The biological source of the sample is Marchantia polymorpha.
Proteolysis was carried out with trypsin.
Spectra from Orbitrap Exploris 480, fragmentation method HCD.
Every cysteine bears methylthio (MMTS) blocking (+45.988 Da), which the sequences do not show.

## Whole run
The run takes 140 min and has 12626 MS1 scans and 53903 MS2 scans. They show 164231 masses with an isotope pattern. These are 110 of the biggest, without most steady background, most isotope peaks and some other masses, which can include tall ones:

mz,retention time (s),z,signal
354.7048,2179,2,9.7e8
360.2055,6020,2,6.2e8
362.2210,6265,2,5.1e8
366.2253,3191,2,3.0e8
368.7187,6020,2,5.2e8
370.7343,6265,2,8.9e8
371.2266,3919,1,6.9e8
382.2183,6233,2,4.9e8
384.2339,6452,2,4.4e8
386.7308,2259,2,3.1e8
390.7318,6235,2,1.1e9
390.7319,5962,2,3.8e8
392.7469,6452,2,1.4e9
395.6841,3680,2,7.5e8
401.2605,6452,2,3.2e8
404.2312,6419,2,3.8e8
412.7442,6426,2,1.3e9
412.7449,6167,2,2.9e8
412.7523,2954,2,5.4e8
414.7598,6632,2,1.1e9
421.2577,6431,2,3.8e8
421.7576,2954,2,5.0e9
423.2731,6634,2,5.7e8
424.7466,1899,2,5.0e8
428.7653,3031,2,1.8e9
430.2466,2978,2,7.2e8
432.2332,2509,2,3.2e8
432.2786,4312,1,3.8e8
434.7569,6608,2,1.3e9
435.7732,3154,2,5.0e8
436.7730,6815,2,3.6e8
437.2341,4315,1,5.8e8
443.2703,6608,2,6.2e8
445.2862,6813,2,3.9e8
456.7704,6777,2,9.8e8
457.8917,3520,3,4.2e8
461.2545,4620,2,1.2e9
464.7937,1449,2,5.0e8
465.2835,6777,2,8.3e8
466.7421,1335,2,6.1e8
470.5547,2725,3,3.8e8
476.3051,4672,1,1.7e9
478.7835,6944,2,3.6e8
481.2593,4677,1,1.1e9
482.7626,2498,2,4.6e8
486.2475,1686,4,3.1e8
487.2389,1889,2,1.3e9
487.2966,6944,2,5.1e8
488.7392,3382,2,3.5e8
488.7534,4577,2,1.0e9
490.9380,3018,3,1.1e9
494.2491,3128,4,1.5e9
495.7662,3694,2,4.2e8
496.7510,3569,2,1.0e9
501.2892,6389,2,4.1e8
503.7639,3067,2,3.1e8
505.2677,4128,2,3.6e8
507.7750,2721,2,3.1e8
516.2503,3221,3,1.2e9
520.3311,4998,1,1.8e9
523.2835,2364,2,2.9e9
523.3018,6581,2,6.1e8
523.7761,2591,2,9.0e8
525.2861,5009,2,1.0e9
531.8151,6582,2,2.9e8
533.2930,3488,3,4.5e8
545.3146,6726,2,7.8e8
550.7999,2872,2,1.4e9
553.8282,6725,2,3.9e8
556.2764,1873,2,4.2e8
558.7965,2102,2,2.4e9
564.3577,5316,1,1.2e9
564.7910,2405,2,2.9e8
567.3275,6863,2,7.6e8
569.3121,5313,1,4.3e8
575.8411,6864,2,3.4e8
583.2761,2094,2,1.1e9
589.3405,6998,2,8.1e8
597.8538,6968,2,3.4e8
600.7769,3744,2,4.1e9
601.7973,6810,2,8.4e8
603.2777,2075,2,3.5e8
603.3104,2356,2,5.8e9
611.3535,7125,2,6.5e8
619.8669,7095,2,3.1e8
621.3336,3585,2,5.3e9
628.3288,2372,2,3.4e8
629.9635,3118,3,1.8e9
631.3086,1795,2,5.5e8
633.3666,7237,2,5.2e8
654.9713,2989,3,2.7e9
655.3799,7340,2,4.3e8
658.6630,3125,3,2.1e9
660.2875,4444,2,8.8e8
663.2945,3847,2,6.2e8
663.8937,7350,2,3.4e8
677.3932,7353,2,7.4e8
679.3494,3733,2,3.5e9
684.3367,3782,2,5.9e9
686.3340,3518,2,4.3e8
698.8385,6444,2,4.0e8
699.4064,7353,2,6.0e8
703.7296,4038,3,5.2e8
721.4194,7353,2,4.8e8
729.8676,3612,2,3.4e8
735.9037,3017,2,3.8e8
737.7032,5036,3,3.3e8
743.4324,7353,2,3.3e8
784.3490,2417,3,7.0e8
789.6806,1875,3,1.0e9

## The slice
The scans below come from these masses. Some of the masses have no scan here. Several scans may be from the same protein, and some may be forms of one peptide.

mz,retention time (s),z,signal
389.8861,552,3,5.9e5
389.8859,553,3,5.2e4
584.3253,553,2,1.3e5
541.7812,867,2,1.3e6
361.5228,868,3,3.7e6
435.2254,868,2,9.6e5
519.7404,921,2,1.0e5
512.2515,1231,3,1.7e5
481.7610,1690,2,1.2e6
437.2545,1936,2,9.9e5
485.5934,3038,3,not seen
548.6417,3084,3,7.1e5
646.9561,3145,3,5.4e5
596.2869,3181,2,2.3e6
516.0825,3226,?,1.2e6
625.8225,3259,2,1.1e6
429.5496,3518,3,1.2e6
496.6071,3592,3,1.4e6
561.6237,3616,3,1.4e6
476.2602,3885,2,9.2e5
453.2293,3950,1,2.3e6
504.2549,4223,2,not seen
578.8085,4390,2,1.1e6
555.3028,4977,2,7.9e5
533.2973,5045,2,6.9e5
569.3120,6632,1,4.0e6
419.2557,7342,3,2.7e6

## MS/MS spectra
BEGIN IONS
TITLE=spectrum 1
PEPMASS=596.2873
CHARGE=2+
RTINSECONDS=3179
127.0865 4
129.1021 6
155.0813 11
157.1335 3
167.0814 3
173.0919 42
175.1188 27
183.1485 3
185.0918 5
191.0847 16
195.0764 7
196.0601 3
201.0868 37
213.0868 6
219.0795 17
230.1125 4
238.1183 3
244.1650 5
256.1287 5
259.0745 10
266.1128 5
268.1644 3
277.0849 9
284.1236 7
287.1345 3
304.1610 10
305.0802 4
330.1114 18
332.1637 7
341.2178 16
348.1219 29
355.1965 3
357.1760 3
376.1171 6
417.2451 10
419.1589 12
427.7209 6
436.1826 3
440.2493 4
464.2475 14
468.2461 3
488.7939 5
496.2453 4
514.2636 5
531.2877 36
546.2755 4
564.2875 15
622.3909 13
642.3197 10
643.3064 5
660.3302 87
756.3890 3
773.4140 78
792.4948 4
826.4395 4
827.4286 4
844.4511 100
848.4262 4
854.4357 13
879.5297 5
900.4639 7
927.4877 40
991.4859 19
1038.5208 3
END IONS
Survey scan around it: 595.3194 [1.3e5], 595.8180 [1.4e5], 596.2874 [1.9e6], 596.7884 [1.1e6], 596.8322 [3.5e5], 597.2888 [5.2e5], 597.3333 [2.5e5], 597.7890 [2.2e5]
Peak assignments:
175.1188 → y1
304.1610 → y2
417.2451 → y3
531.2877 → y4
660.3302 → y5
773.4140 → y6
844.4511 → y7
991.4859 → y8
496.2453 → y8²⁺
201.0868 → b2
348.1219 → b3
419.1589 → b4
287.1345 → y2-NH3
514.2636 → y4-NH3
642.3197 → y5-H2O
643.3064 → y5-NH3
756.3890 → y6-NH3
826.4395 → y7-H2O
827.4286 → y7-NH3
927.4877 → y8-CH4SO
464.2475 → y8-CH4SO²⁺
284.1236 → b3-CH4SO
330.1114 → b3-H2O
468.2461 → b5-CH4SO
173.0919 → a2
564.2875 → precursor-CH4SO²⁺
191.0847 → int. M(ox)A-CO
219.0795 → int. M(ox)A
259.0745 → int. EM(ox)-H2O
277.0849 → int. EM(ox)
332.1637 → int. M(ox)AL
357.1760 → int. LEN
Proposed peptides:
#1 AEM(ox)ALENLER, very high

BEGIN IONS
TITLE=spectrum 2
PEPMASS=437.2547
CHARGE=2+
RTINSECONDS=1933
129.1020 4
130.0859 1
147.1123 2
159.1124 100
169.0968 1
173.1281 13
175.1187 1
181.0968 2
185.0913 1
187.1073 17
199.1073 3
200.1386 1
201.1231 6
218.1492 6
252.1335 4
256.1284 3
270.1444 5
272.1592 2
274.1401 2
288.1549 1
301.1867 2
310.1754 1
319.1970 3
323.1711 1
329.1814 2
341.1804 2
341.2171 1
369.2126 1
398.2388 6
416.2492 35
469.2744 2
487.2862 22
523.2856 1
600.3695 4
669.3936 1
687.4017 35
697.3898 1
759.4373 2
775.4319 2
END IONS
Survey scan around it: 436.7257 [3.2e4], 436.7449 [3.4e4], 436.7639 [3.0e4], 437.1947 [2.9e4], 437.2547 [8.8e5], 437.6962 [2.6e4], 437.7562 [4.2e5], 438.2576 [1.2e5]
Peak assignments:
147.1123 → y1
218.1492 → y2
319.1970 → y3
416.2492 → y4
487.2862 → y5
600.3695 → y6
687.4017 → y7
187.1073 → b2
274.1401 → b3
129.1020 → y1-H2O
130.0859 → y1-NH3
200.1386 → y2-H2O
201.1231 → y2-NH3
301.1867 → y3-H2O
398.2388 → y4-H2O
469.2744 → y5-H2O
669.3936 → y7-H2O
169.0968 → b2-H2O
256.1284 → b3-H2O
369.2126 → b4-H2O
159.1124 → a2
181.0968 → int. PT-H2O
199.1073 → int. PT
252.1335 → int. APT-H2O
270.1444 → int. APT
272.1592 → int. SIA
341.1804 → int. APTA
Proposed peptides:
#1 SVSIAPTAK, very high

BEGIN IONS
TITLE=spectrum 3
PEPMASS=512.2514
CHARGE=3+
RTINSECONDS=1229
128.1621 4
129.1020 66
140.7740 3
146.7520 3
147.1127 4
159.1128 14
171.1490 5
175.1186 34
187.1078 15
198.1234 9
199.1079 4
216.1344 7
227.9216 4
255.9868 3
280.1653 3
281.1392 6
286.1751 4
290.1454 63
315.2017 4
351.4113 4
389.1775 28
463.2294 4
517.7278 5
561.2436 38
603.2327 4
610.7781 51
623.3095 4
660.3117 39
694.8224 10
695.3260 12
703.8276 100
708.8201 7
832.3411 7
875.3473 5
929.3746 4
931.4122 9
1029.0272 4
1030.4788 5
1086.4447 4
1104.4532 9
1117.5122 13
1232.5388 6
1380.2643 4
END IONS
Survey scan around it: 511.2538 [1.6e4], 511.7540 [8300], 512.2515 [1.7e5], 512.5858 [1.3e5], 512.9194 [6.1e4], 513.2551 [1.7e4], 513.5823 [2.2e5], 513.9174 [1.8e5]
Peak assignments:
175.1186 → y1
290.1454 → y2
281.1392 → y4²⁺
389.1775 → y6²⁺
517.7278 → y9²⁺
561.2436 → y10²⁺
610.7781 → y11²⁺
660.3117 → y12²⁺
703.8276 → y13²⁺
216.1344 → b2
315.2017 → b3
623.3095 → b12²⁺
875.3473 → y7-NH3
1104.4532 → y10-NH3
694.8224 → y13-H2O²⁺
198.1234 → b2-H2O
199.1079 → b2-NH3
159.1128 → int. SV-CO
187.1078 → int. SV
286.1751 → int. SVV
695.3260 → y13-H2O²⁺ isotope
Proposed peptides:
#1 KSVVSAADTDRDDR, very high

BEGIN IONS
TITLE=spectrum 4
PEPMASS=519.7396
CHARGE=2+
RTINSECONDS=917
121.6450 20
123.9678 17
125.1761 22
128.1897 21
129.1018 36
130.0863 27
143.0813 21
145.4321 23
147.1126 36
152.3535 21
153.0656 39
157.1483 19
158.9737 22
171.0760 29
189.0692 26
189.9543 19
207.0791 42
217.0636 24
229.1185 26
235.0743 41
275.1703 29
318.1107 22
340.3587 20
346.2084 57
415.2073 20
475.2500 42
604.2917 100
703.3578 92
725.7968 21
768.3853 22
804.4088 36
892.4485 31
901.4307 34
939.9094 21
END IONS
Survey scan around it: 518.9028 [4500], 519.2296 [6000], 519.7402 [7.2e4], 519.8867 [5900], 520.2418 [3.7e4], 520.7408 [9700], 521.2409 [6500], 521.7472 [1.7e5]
Peak assignments:
147.1126 → y1
275.1703 → y2
346.2084 → y3
475.2500 → y4
604.2917 → y5
703.3578 → y6
804.4088 → y7
235.0743 → b2
129.1018 → y1-H2O
130.0863 → y1-NH3
171.0760 → b2-CH4SO
217.0636 → b2-H2O
318.1107 → b3-H2O
207.0791 → a2
229.1185 → int. VE
Proposed peptides:
#1 M(ox)STVEEAQK, very high

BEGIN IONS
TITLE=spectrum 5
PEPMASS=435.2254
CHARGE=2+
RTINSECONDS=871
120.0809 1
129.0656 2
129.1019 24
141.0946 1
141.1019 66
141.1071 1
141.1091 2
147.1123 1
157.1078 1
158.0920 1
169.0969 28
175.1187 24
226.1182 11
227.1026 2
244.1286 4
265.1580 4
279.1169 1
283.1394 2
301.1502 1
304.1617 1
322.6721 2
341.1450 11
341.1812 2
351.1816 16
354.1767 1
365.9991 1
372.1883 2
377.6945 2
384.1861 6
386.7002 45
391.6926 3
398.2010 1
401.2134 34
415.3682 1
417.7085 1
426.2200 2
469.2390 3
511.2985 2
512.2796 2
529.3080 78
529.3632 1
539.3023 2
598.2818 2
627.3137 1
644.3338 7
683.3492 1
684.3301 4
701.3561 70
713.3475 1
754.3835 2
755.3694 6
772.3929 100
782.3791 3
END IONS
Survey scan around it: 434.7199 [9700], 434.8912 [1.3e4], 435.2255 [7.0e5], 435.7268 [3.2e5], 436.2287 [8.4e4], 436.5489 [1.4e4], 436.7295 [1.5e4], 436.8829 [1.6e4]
Peak assignments:
175.1187 → y1
304.1617 → y2
401.2134 → y3
529.3080 → y4
265.1580 → y4²⁺
644.3338 → y5
322.6721 → y5²⁺
701.3561 → y6
351.1816 → y6²⁺
772.3929 → y7
386.7002 → y7²⁺
169.0969 → b2
226.1182 → b3
341.1450 → b4
469.2390 → b5
157.1078 → y1-H2O
158.0920 → y1-NH3
384.1861 → y3-NH3
511.2985 → y4-H2O
512.2796 → y4-NH3
627.3137 → y5-NH3
683.3492 → y6-H2O
684.3301 → y6-NH3
754.3835 → y7-H2O
755.3694 → y7-NH3
377.6945 → y7-H2O²⁺
141.1019 → a2
426.2200 → precursor-H2O²⁺
129.0656 → int. AG
227.1026 → int. PE
244.1286 → int. DK
301.1502 → int. GDK
341.1812 → int. DKP
372.1883 → int. AGDK
398.2010 → int. GDKP
Proposed peptides:
#1 PAGDKPER, very high

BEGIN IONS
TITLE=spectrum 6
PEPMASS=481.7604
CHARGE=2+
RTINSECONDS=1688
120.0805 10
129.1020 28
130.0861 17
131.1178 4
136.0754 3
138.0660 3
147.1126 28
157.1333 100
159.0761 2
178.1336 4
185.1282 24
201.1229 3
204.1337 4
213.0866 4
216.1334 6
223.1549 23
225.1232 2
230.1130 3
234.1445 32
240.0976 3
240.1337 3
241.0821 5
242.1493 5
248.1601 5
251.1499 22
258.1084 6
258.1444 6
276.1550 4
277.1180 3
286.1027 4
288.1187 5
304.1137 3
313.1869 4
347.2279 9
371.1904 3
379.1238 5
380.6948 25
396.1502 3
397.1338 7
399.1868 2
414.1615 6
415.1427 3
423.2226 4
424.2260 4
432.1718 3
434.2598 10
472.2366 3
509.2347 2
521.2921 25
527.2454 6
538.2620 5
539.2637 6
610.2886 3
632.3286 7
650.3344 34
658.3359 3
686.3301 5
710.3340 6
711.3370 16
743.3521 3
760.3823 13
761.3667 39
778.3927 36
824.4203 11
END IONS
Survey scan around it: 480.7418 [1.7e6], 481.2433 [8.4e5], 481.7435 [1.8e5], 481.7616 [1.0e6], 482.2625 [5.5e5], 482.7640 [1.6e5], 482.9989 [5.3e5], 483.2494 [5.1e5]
Peak assignments:
147.1126 → y1
234.1445 → y2
347.2279 → y3
434.2598 → y4
521.2921 → y5
650.3344 → y6
778.3927 → y7
185.1282 → b2
313.1869 → b3
129.1020 → y1-H2O
130.0861 → y1-NH3
216.1334 → y2-H2O
632.3286 → y6-H2O
760.3823 → y7-H2O
761.3667 → y7-NH3
380.6948 → y7-H2O²⁺
157.1333 → a2
201.1229 → int. SI
230.1130 → int. QE-CO
240.0976 → int. QE-H2O
242.1493 → int. LQ
258.1084 → int. QE
286.1027 → int. ESS-H2O
304.1137 → int. ESS
371.1904 → int. LQE
432.1718 → int. QESS
Proposed peptides:
#1 ALQESSISK, very high

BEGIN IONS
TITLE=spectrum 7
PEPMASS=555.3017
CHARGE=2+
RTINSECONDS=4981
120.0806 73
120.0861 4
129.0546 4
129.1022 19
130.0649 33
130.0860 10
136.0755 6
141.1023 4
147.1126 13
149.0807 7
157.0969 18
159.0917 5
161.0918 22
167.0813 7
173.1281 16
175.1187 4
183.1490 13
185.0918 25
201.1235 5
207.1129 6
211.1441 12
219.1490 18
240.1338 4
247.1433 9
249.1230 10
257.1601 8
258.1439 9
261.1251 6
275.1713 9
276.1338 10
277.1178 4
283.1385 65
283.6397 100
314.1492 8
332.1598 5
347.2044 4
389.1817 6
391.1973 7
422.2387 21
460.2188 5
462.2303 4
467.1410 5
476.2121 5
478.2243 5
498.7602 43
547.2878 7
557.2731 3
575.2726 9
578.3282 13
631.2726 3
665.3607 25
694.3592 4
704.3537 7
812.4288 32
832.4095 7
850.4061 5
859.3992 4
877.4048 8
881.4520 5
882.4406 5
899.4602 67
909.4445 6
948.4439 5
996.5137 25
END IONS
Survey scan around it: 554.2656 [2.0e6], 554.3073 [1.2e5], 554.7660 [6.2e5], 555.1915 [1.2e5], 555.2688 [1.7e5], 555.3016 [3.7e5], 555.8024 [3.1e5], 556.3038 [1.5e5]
Peak assignments:
147.1126 → y1
275.1713 → y2
422.2387 → y3
578.3282 → y5
665.3607 → y6
812.4288 → y7
899.4602 → y8
996.5137 → y9
498.7602 → y9²⁺
211.1441 → b2
129.1022 → y1-H2O
130.0860 → y1-NH3
257.1601 → y2-H2O
258.1439 → y2-NH3
881.4520 → y8-H2O
882.4406 → y8-NH3
183.1490 → a2
157.0969 → int. GV
167.0813 → int. PS-H2O
185.0918 → int. PS
219.1490 → int. VF-CO
247.1433 → int. VF
276.1338 → int. FQ
314.1492 → int. PSF-H2O
332.1598 → int. PSF
391.1973 → int. FSGV
476.2121 → int. PSFSG
120.0806 → F immonium
Proposed peptides:
#1 IPSFSGVFQK, very high

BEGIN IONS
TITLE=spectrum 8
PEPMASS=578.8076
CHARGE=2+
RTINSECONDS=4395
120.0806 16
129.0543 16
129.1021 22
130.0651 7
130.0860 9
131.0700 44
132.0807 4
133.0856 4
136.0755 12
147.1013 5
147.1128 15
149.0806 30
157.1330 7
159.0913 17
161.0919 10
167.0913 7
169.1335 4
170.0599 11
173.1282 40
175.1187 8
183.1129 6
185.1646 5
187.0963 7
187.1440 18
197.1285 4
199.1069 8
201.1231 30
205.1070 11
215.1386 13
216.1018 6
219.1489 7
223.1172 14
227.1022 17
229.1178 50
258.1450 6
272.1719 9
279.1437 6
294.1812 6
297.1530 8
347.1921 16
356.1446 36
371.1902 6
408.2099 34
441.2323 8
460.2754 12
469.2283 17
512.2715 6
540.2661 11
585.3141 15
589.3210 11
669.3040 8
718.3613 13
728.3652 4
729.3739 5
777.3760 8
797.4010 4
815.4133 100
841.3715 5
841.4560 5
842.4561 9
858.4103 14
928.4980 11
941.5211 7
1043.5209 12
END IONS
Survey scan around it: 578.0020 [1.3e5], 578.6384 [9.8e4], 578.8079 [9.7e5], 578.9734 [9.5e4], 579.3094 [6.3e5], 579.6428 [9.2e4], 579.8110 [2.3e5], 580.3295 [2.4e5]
Peak assignments:
147.1128 → y1
347.1921 → y3
460.2754 → y4
589.3210 → y5
718.3613 → y6
815.4133 → y7
408.2099 → y7²⁺
928.4980 → y8
1043.5209 → y9
229.1178 → b2
129.1021 → y1-H2O
130.0860 → y1-NH3
258.1450 → y2-H2O
797.4010 → y7-H2O
201.1231 → a2
356.1446 → int. PEE
469.2283 → int. IPEE
540.2661 → int. PEEIA
669.3040 → int. PEEIAE
Proposed peptides:
#1 IDIPEEIAEK, very high

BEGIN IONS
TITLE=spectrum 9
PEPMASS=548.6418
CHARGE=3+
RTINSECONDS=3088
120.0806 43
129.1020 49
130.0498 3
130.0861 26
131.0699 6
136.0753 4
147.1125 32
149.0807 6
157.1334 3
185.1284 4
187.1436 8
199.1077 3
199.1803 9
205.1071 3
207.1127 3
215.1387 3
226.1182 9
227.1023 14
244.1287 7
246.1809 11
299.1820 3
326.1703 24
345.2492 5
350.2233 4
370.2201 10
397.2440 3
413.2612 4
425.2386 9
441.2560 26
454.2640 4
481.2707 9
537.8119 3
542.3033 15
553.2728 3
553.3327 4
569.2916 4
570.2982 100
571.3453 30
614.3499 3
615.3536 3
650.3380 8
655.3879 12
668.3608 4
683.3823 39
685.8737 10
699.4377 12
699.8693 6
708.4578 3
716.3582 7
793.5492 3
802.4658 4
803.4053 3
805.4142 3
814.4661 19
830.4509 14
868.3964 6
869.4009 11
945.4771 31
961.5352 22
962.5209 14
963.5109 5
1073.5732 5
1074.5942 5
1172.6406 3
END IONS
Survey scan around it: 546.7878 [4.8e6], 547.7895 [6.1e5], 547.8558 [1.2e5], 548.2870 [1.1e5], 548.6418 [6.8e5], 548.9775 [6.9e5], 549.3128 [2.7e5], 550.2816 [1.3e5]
Peak assignments:
147.1125 → y1
246.1809 → y2
345.2492 → y3
571.3453 → y5
699.4377 → y6
350.2233 → y6²⁺
814.4661 → y7
961.5352 → y8
481.2707 → y8²⁺
537.8119 → y9²⁺
299.1820 → b3
370.2201 → b4
441.2560 → b5
570.2982 → b6
683.3823 → b7
830.4509 → b8
945.4771 → b9
1073.5732 → b10
650.3380 → b12²⁺
699.8693 → b13²⁺
129.1020 → y1-H2O
130.0861 → y1-NH3
553.3327 → y5-H2O
553.2728 → b6-NH3
413.2612 → a5
542.3033 → a6
655.3879 → a7
199.1077 → int. PE-CO
227.1023 → int. PE
244.1287 → int. DK
326.1703 → int. PEV
425.2386 → int. PEVV
454.2640 → int. KPEV
120.0806 → F immonium
Proposed peptides:
#1 RAAAAEIFDKPEVVK, very high

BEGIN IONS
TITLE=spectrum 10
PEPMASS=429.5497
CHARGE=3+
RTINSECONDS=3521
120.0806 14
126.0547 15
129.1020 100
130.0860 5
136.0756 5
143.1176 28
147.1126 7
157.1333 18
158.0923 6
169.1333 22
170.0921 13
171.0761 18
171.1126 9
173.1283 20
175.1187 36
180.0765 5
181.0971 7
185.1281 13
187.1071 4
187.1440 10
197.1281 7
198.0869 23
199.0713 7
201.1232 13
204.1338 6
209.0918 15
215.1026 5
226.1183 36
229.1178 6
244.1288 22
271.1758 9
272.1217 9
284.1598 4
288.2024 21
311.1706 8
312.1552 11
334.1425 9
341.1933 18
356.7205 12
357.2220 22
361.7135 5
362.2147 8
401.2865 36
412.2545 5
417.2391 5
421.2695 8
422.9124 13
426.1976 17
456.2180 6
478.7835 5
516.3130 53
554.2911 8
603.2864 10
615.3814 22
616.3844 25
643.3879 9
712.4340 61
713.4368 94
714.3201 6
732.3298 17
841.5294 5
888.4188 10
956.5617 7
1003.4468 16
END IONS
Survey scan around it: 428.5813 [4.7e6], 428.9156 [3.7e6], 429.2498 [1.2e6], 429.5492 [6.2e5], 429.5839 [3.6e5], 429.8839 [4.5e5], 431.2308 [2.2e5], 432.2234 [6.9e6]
Peak assignments:
147.1126 → y1
204.1338 → y2
341.1933 → y3
456.2180 → y4
603.2864 → y5
732.3298 → y6
888.4188 → y8
1003.4468 → y9
185.1281 → b2
129.1020 → y1-H2O
130.0860 → y1-NH3
187.1071 → y2-NH3
714.3201 → y6-H2O
157.1333 → a2
120.0806 → F immonium
Proposed peptides:
#1 IAVDGVEFDHGK, high
Apparently also in the isolation window: QSIDKPVDILR/3 at m/z 428.58, with y1 175.1187, y2 288.2024, y3 401.2865, y4 516.3130, y5 615.3814, y6 712.4340

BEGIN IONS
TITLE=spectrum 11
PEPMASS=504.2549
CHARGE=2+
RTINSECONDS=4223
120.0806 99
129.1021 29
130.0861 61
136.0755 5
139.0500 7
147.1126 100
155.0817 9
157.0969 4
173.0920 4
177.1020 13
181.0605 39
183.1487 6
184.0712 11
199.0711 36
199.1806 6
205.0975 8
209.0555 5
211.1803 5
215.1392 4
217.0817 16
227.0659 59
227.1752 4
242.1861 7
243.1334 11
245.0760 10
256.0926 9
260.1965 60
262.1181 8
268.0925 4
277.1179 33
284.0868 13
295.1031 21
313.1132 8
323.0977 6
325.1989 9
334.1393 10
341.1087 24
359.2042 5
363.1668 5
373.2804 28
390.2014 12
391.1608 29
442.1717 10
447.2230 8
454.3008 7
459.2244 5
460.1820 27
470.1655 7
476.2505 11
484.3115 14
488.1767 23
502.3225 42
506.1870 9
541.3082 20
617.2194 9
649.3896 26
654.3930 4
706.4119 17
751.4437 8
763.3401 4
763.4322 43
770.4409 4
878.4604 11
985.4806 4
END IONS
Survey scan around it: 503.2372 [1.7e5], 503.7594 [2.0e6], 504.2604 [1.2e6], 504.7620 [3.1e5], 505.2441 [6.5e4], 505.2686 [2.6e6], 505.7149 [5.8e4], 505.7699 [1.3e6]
Peak assignments:
147.1126 → y1
260.1965 → y2
373.2804 → y3
502.3225 → y4
649.3896 → y5
325.1989 → y5²⁺
706.4119 → y6
763.4322 → y7
878.4604 → y8
245.0760 → b2
506.1870 → b5
129.1021 → y1-H2O
130.0861 → y1-NH3
242.1861 → y2-H2O
484.3115 → y4-H2O
227.0659 → b2-H2O
284.0868 → b3-H2O
341.1087 → b4-H2O
488.1767 → b5-H2O
617.2194 → b6-H2O
217.0817 → a2
177.1020 → int. GF-CO
199.1806 → int. II-CO
205.0975 → int. GF
215.1392 → int. EI-CO
227.1752 → int. II
243.1334 → int. EI
262.1181 → int. GGF
277.1179 → int. FE
334.1393 → int. GFE
390.2014 → int. FEI
391.1608 → int. GGFE
447.2230 → int. GFEI
120.0806 → F immonium
Proposed peptides:
#1 EDGGFEIIK, very high

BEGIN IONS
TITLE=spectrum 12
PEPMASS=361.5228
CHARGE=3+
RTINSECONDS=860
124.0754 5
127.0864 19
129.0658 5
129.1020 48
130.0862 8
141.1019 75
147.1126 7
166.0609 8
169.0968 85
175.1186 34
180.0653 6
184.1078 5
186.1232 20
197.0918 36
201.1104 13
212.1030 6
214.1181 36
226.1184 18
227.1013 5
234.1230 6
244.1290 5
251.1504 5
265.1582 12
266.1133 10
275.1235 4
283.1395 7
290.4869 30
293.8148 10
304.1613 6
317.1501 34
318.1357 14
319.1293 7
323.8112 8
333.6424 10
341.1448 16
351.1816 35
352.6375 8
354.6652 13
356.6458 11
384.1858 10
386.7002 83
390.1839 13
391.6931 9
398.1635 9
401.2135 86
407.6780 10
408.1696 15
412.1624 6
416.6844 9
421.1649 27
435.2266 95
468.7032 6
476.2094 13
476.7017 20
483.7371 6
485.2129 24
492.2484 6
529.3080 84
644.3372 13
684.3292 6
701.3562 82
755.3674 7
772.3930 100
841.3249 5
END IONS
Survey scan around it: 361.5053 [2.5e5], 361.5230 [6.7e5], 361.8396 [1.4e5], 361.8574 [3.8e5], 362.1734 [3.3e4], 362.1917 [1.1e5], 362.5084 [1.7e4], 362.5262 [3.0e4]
Against scan 5, the neutral mass is about 213.11 Da heavier. The two peak together, so the shorter may have broken off the longer in the ion source. The peaks in common include scan 5's y3, y4, y4²⁺, y5, y6, y6²⁺, y7 and y7²⁺.
Peak assignments:
175.1186 → y1
304.1613 → y2
401.2135 → y3
201.1104 → y3²⁺
529.3080 → y4
265.1582 → y4²⁺
644.3372 → y5
701.3562 → y6
351.1816 → y6²⁺
772.3930 → y7
386.7002 → y7²⁺
435.2266 → y8²⁺
290.4869 → y8³⁺
492.2484 → y9²⁺
214.1181 → b2
384.1858 → y3-NH3
684.3292 → y6-NH3
755.3674 → y7-NH3
483.7371 → y9-NH3²⁺
197.0918 → b2-NH3
186.1232 → a2
129.0658 → int. AG
141.1019 → int. PA-CO
169.0968 → int. PA
184.1078 → int. NP-CO
212.1030 → int. NP
226.1184 → int. PAG
227.1013 → int. PE
244.1290 → int. DK
283.1395 → int. NPA
341.1448 → int. PAGD
Proposed peptides:
#1 VNPAGDKPER, very high

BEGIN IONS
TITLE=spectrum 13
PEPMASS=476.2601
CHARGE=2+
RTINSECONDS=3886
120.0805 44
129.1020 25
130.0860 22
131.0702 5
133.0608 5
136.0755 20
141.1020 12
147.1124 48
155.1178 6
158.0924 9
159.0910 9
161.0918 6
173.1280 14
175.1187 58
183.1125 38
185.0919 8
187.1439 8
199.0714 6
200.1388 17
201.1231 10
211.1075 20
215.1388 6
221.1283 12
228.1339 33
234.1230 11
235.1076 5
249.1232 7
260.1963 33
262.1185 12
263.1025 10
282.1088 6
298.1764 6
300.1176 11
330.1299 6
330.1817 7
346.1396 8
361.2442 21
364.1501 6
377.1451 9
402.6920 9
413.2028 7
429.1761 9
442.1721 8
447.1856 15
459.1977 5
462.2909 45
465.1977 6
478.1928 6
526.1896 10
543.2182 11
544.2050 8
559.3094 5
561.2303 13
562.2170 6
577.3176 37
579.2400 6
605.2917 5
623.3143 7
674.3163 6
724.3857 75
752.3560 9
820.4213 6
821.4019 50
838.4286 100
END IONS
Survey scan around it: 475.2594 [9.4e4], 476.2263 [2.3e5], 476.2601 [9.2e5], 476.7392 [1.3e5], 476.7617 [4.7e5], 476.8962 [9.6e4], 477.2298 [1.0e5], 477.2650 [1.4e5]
Peak assignments:
147.1124 → y1
260.1963 → y2
361.2442 → y3
462.2909 → y4
577.3176 → y5
724.3857 → y6
838.4286 → y7
228.1339 → b2
129.1020 → y1-H2O
130.0860 → y1-NH3
559.3094 → y5-H2O
820.4213 → y7-H2O
821.4019 → y7-NH3
211.1075 → b2-NH3
674.3163 → b6-H2O
200.1388 → a2
187.1439 → int. TL-CO
215.1388 → int. TL
234.1230 → int. NF-CO
235.1076 → int. FD-CO
262.1185 → int. NF
263.1025 → int. FD
346.1396 → int. FDT-H2O
364.1501 → int. FDT
377.1451 → int. NFD
465.1977 → int. FDTT
478.1928 → int. NFDT
120.0805 → F immonium
Proposed peptides:
#1 INFDTTLK, very high

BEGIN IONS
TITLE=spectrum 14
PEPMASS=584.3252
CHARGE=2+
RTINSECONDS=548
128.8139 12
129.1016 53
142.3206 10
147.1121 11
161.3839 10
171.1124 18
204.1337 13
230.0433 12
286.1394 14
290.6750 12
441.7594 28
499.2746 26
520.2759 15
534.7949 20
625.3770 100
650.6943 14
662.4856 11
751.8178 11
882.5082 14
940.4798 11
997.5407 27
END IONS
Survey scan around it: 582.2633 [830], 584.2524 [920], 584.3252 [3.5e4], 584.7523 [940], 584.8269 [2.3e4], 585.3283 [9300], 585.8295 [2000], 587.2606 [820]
Peak assignments:
147.1121 → y1
204.1337 → y2
625.3770 → y6
882.5082 → y8
441.7594 → y8²⁺
997.5407 → y9
499.2746 → y9²⁺
534.7949 → y10²⁺
171.1124 → b2
286.1394 → b3
129.1016 → y1-H2O
Proposed peptides:
#1 VADEKPRPAGK, very high

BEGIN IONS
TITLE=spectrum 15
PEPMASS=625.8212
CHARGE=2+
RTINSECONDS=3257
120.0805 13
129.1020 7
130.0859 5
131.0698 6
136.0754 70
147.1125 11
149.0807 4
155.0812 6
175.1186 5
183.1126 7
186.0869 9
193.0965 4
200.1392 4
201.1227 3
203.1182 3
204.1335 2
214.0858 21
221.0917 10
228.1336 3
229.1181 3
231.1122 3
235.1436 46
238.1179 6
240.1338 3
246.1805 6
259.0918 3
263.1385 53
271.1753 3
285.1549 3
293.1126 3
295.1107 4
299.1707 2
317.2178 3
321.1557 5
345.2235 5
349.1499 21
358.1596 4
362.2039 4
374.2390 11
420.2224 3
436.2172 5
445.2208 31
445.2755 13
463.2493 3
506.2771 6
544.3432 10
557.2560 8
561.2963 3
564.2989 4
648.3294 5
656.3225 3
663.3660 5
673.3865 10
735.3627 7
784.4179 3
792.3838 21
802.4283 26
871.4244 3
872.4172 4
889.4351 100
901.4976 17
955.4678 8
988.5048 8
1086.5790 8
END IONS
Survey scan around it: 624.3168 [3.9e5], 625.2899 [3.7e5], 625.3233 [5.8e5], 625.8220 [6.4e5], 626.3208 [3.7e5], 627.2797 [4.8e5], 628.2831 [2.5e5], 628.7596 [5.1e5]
Peak assignments:
175.1186 → y1
345.2235 → y3
561.2963 → y5
648.3294 → y6
735.3627 → y7
792.3838 → y8
889.4351 → y9
445.2208 → y9²⁺
988.5048 → y10
263.1385 → b2
362.2039 → b3
271.1753 → y2-NH3
871.4244 → y9-H2O
436.2172 → y9-H2O²⁺
235.1436 → a2
155.0812 → int. PG
136.0754 → Y immonium
Proposed peptides:
#1 VYVPGSSSEGLR, very high

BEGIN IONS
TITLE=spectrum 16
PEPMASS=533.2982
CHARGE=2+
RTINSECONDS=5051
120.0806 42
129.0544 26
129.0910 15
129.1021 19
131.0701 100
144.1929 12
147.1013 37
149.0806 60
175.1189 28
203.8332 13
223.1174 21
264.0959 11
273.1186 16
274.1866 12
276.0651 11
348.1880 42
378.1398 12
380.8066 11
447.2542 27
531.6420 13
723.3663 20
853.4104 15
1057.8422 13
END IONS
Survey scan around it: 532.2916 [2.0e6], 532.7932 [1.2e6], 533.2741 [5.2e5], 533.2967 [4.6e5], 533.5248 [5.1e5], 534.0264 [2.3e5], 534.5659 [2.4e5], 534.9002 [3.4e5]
Peak assignments: none made
Proposed peptides: unknown

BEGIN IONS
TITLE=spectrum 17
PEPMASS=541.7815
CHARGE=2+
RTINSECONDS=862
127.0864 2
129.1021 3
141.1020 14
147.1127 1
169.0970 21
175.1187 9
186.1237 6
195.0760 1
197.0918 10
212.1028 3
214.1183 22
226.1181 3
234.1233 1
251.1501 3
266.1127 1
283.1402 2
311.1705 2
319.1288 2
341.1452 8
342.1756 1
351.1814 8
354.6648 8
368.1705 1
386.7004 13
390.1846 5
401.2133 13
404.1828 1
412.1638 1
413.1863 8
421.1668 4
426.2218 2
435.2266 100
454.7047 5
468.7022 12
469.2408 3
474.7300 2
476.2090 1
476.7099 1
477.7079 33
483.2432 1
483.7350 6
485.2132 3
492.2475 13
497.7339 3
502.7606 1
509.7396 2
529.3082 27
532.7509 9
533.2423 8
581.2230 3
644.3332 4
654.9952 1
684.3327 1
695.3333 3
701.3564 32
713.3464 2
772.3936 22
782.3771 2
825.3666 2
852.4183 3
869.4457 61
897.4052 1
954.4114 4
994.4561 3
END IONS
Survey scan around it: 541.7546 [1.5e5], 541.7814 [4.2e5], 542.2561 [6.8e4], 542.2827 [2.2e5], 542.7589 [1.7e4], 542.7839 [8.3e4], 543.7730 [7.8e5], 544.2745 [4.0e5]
Same neutral mass as scan 12, at another charge and at about the same time. Shared peaks include that scan's y4, y5, y6, y6²⁺, y7, y7²⁺, y8²⁺ and y9²⁺.
Peak assignments:
175.1187 → y1
401.2133 → y3
529.3082 → y4
644.3332 → y5
701.3564 → y6
351.1814 → y6²⁺
772.3936 → y7
386.7004 → y7²⁺
869.4457 → y8
435.2266 → y8²⁺
492.2475 → y9²⁺
214.1183 → b2
311.1705 → b3
684.3327 → y6-NH3
342.1756 → y6-H2O²⁺
852.4183 → y8-NH3
426.2218 → y8-H2O²⁺
483.2432 → y9-H2O²⁺
483.7350 → y9-NH3²⁺
197.0918 → b2-NH3
186.1237 → a2
141.1020 → int. PA-CO
169.0970 → int. PA
212.1028 → int. NP
226.1181 → int. PAG
283.1402 → int. NPA
341.1452 → int. PAGD
469.2408 → int. PAGDK
Proposed peptides:
#1 VNPAGDKPER, very high

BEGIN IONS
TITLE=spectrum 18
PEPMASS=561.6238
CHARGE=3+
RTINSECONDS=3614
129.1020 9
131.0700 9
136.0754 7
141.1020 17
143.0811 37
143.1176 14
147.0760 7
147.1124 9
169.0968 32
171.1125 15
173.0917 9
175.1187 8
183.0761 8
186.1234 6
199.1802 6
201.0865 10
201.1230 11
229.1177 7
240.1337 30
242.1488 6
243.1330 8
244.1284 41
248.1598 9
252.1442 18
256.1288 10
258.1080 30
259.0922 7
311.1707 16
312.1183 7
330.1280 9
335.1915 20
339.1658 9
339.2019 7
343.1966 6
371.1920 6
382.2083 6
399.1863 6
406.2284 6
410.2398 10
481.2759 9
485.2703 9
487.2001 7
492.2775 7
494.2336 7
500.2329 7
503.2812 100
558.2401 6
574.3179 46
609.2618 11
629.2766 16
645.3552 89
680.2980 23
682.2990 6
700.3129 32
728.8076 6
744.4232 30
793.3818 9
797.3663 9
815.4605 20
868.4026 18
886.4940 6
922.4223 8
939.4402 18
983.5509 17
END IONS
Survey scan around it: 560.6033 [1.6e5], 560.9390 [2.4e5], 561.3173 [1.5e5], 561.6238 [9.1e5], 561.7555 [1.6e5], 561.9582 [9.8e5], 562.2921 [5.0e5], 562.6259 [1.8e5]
Peak assignments:
147.1124 → y1
248.1598 → y2
335.1915 → y3
406.2284 → y4
503.2812 → y5
252.1442 → y5²⁺
574.3179 → y6
645.3552 → y7
744.4232 → y8
815.4605 → y9
886.4940 → y10
983.5509 → y11
492.2775 → y11²⁺
143.0811 → b2
258.1080 → b3
371.1920 → b4
500.2329 → b5
629.2766 → b6
700.3129 → b7
797.3663 → b8
868.4026 → b9
939.4402 → b10
129.1020 → y1-H2O
485.2703 → y5-H2O
682.2990 → b7-H2O
343.1966 → a4
141.1020 → int. AP-CO
143.1176 → int. AV-CO
169.0968 → int. AP
171.1125 → int. AV
173.0917 → int. EA-CO
183.0761 → int. EA-H2O
201.0865 → int. EA
201.1230 → int. DL-CO
229.1177 → int. DL
240.1337 → int. APA
242.1488 → int. AAV
243.1330 → int. LE
256.1288 → int. PAS
259.0922 → int. EE
311.1707 → int. APAA
312.1183 → int. EEA-H2O
330.1280 → int. EEA
339.2019 → int. PAAV
410.2398 → int. PAAVA
481.2759 → int. PAAVAA
487.2001 → int. DLEE
Proposed peptides:
#1 AADLEEAPAAVAAPASTK, very high

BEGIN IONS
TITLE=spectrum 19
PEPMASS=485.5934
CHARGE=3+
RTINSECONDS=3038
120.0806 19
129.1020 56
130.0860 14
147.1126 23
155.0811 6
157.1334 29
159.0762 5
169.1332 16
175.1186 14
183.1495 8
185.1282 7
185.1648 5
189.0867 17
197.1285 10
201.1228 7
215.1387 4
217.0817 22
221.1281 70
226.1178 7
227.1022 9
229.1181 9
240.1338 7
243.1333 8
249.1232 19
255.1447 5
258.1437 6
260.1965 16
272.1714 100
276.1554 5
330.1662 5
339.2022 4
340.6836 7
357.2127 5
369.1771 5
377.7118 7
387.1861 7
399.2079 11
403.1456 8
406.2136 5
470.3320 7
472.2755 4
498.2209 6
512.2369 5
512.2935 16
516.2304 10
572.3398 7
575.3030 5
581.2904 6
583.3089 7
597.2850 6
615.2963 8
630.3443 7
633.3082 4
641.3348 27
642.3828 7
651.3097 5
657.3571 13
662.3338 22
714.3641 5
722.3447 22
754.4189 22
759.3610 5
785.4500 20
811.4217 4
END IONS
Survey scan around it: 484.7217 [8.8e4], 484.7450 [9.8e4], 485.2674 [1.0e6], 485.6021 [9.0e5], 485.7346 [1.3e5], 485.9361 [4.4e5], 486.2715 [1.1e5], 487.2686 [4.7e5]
Peak assignments:
147.1126 → y1
260.1965 → y2
575.3030 → y5
662.3338 → y6
357.2127 → b3
583.3089 → b5
340.6836 → b6²⁺
129.1020 → y1-H2O
130.0860 → y1-NH3
339.2022 → b3-H2O
Proposed peptides:
#1 VKEPEPLSAEDIK, high

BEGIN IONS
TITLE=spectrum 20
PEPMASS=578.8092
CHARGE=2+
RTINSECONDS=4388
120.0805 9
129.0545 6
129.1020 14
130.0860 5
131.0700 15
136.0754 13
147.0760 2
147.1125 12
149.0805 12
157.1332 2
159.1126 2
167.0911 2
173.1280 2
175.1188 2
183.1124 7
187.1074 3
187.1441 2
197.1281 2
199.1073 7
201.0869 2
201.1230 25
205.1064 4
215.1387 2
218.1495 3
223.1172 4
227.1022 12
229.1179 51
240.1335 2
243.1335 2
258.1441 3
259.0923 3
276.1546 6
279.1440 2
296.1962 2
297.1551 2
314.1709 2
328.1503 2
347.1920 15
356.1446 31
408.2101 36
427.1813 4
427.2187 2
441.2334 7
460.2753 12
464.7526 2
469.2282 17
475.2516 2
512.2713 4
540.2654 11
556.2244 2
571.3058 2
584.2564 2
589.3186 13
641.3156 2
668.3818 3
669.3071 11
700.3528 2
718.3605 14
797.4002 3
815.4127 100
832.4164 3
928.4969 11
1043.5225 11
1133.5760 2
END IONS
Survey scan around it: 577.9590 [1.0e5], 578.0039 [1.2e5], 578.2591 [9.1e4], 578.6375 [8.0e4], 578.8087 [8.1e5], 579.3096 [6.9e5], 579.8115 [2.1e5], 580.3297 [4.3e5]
Same precursor as scan 8 and at about the same time. The peaks in common include scan 8's y3, y4, y5, y6, y7, y7²⁺, y8 and y9.
Peak assignments:
147.1125 → y1
276.1546 → y2
347.1920 → y3
460.2753 → y4
589.3186 → y5
718.3605 → y6
815.4127 → y7
408.2101 → y7²⁺
928.4969 → y8
464.7526 → y8²⁺
1043.5225 → y9
229.1179 → b2
129.1020 → y1-H2O
130.0860 → y1-NH3
258.1441 → y2-H2O
571.3058 → y5-H2O
700.3528 → y6-H2O
797.4002 → y7-H2O
201.1230 → a2
199.1073 → int. PE-CO
201.0869 → int. AE
215.1387 → int. EI-CO
227.1022 → int. PE
243.1335 → int. EI
259.0923 → int. EE
314.1709 → int. EIA
356.1446 → int. PEE
469.2282 → int. IPEE
540.2654 → int. PEEIA
669.3071 → int. PEEIAE
Proposed peptides:
#1 IDIPEEIAEK, very high

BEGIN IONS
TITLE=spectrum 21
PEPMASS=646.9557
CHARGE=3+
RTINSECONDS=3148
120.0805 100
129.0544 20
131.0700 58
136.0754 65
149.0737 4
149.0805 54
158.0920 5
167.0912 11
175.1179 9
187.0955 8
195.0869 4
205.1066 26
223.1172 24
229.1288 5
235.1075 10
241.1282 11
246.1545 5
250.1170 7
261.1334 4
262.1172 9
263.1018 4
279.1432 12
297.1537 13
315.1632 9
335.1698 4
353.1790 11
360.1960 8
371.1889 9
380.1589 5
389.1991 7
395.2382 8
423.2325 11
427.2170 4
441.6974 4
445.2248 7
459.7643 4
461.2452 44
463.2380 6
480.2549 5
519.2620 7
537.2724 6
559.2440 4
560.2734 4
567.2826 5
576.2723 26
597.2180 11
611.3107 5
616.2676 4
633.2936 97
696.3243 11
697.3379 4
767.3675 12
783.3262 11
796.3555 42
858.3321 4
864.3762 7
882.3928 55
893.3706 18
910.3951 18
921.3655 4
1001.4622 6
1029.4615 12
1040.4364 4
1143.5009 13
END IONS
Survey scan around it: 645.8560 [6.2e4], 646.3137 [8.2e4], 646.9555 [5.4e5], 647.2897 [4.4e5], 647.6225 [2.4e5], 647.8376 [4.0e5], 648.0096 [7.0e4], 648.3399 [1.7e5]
Peak assignments:
175.1179 → y1
246.1545 → y2
360.1960 → y3
461.2452 → y4
576.2723 → y5
633.2936 → y6
796.3555 → y7
910.3951 → y8
423.2325 → b4
480.2549 → b5
567.2826 → b6
696.3243 → b7
767.3675 → b8
882.3928 → b9
441.6974 → b9²⁺
1029.4615 → b10
1143.5009 → b11
158.0920 → y1-NH3
229.1288 → y2-NH3
559.2440 → y5-NH3
616.2676 → y6-NH3
893.3706 → y8-NH3
1040.4364 → y9-NH3
864.3762 → b9-H2O
395.2382 → a4
1001.4622 → a10
167.0912 → int. HG-CO
195.0869 → int. HG
235.1075 → int. DF-CO
262.1172 → int. FN
263.1018 → int. DF
120.0805 → F immonium
136.0754 → Y immonium
Proposed peptides:
#1 VSVHGSEADFNYGDTNAR, very high

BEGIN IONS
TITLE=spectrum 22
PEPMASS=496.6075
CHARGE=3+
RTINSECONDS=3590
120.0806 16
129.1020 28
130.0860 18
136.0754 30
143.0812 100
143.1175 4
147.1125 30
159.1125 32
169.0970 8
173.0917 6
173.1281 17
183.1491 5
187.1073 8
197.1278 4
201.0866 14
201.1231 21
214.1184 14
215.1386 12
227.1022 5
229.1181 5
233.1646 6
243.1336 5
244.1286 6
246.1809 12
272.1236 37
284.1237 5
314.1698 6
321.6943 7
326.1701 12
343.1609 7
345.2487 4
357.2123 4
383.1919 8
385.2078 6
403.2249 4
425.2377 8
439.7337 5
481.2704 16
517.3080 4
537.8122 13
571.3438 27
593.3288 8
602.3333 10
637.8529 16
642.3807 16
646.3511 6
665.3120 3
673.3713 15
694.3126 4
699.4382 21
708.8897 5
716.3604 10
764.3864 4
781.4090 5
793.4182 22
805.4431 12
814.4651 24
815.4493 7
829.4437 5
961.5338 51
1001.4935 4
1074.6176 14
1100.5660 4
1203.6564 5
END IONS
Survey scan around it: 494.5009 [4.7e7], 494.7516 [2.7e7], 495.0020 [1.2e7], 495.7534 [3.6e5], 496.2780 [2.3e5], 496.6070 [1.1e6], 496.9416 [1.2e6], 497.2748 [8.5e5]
Relative to scan 9, this peptide measures about 156.10 Da lighter. The peaks in common include scan 9's y2, y3, y5, y6, y7, y8, y8²⁺ and y9²⁺. Shifted by that mass: that scan's b3 to 143.0812 (b2 here), b4 to 214.1184 (b3 here).
Peak assignments:
147.1125 → y1
246.1809 → y2
345.2487 → y3
173.1281 → y3²⁺
571.3438 → y5
699.4382 → y6
814.4651 → y7
961.5338 → y8
481.2704 → y8²⁺
1074.6176 → y9
537.8122 → y9²⁺
1203.6564 → y10
602.3333 → y10²⁺
637.8529 → y11²⁺
673.3713 → y12²⁺
708.8897 → y13²⁺
143.0812 → b2
214.1184 → b3
129.1020 → y1-H2O
130.0860 → y1-NH3
593.3288 → y10-H2O²⁺
173.0917 → int. AE-CO
201.0866 → int. AE
201.1231 → int. EV-CO
215.1386 → int. EI-CO
227.1022 → int. PE
229.1181 → int. EV
243.1336 → int. EI
244.1286 → int. DK
272.1236 → int. AAE
314.1698 → int. AEI
326.1701 → int. PEV
343.1609 → int. AAAE
385.2078 → int. AAEI
425.2377 → int. PEVV
120.0806 → F immonium
Proposed peptides:
#1 AAAAEIFDKPEVVK, very high

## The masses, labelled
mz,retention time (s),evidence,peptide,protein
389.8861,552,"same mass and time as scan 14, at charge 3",VADEKPRPAGK,Uncoupling protein (A0A176VIK5)
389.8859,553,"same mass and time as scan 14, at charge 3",VADEKPRPAGK,Uncoupling protein (A0A176VIK5)
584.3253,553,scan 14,VADEKPRPAGK,Uncoupling protein (A0A176VIK5)
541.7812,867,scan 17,VNPAGDKPER,RRM domain-containing protein (A0AAF6B4H0)
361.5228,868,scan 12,VNPAGDKPER,RRM domain-containing protein (A0AAF6B4H0)
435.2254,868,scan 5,PAGDKPER,RRM domain-containing protein (A0AAF6B4H0)
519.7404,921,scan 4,M(ox)STVEEAQK,RRM domain-containing protein (A0AAF6B4H0)
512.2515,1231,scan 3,KSVVSAADTDRDDR,HTH OST-type domain-containing protein (A0A176VRC5)
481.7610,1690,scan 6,ALQESSISK,DUF7798 domain-containing protein (A0A176WKM9)
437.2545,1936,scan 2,SVSIAPTAK,HTH OST-type domain-containing protein (A0A176VRC5)
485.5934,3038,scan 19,VKEPEPLSAEDIK,DUF7798 domain-containing protein (A0A176WKM9)
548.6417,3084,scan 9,RAAAAEIFDKPEVVK,Glutamine synthetase (A0A176VVX0)
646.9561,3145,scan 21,VSVHGSEADFNYGDTNAR,HTH OST-type domain-containing protein (A0A176VRC5)
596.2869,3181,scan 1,AEM(ox)ALENLER,RING-type E3 ubiquitin transferase (A0A176WDT8)
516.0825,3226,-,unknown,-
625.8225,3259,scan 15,VYVPGSSSEGLR,HTH OST-type domain-containing protein (A0A176VRC5)
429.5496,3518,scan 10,IAVDGVEFDHGK,HTH OST-type domain-containing protein (A0A176VRC5)
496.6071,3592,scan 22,AAAAEIFDKPEVVK,Glutamine synthetase (A0A176VVX0)
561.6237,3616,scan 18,AADLEEAPAAVAAPASTK,RRM domain-containing protein (A0AAF6B4H0)
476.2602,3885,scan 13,INFDTTLK,DUF7798 domain-containing protein (A0A176WKM9)
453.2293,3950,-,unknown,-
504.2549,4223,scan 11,EDGGFEIIK,Glutamine synthetase (A0A176VVX0)
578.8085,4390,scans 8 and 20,IDIPEEIAEK,HTH OST-type domain-containing protein (A0A176VRC5)
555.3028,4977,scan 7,IPSFSGVFQK,RING-type E3 ubiquitin transferase (A0A176WDT8)
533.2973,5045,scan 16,unknown,-
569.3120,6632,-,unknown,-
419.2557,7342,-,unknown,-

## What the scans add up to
- Scans 1 and 7: 2 peptides of RING-type E3 ubiquitin transferase (AXG93_4876s1120, A0A176WDT8). These scans cover residues 530-539 and 1074-1083 of its 1093 residues.
- Scans 2, 3, 8, 10, 15, 20 and 21: 6 peptides of HTH OST-type domain-containing protein (AXG93_961s1250, A0A176VRC5). These scans cover residues 209-222, 233-241, 334-345, 414-431, 1462-1471 and 1595-1606 of its 1874 residues.
- Scans 4, 5, 12, 17 and 18: 4 peptides of RRM domain-containing protein (Mp_3g24820, A0AAF6B4H0). These scans cover residues 69-86, 133-141 and 270-279 of its 285 residues.
- Scans 6, 13 and 19: 3 peptides of DUF7798 domain-containing protein (AXG93_2651s1210, A0A176WKM9). These scans cover residues 104-116, 294-301 and 336-344 of its 528 residues.
- Scans 9, 11 and 22: 3 peptides of Glutamine synthetase (AXG93_1052s1080, A0A176VVX0). These scans cover residues 108-122 and 260-268 of its 374 residues.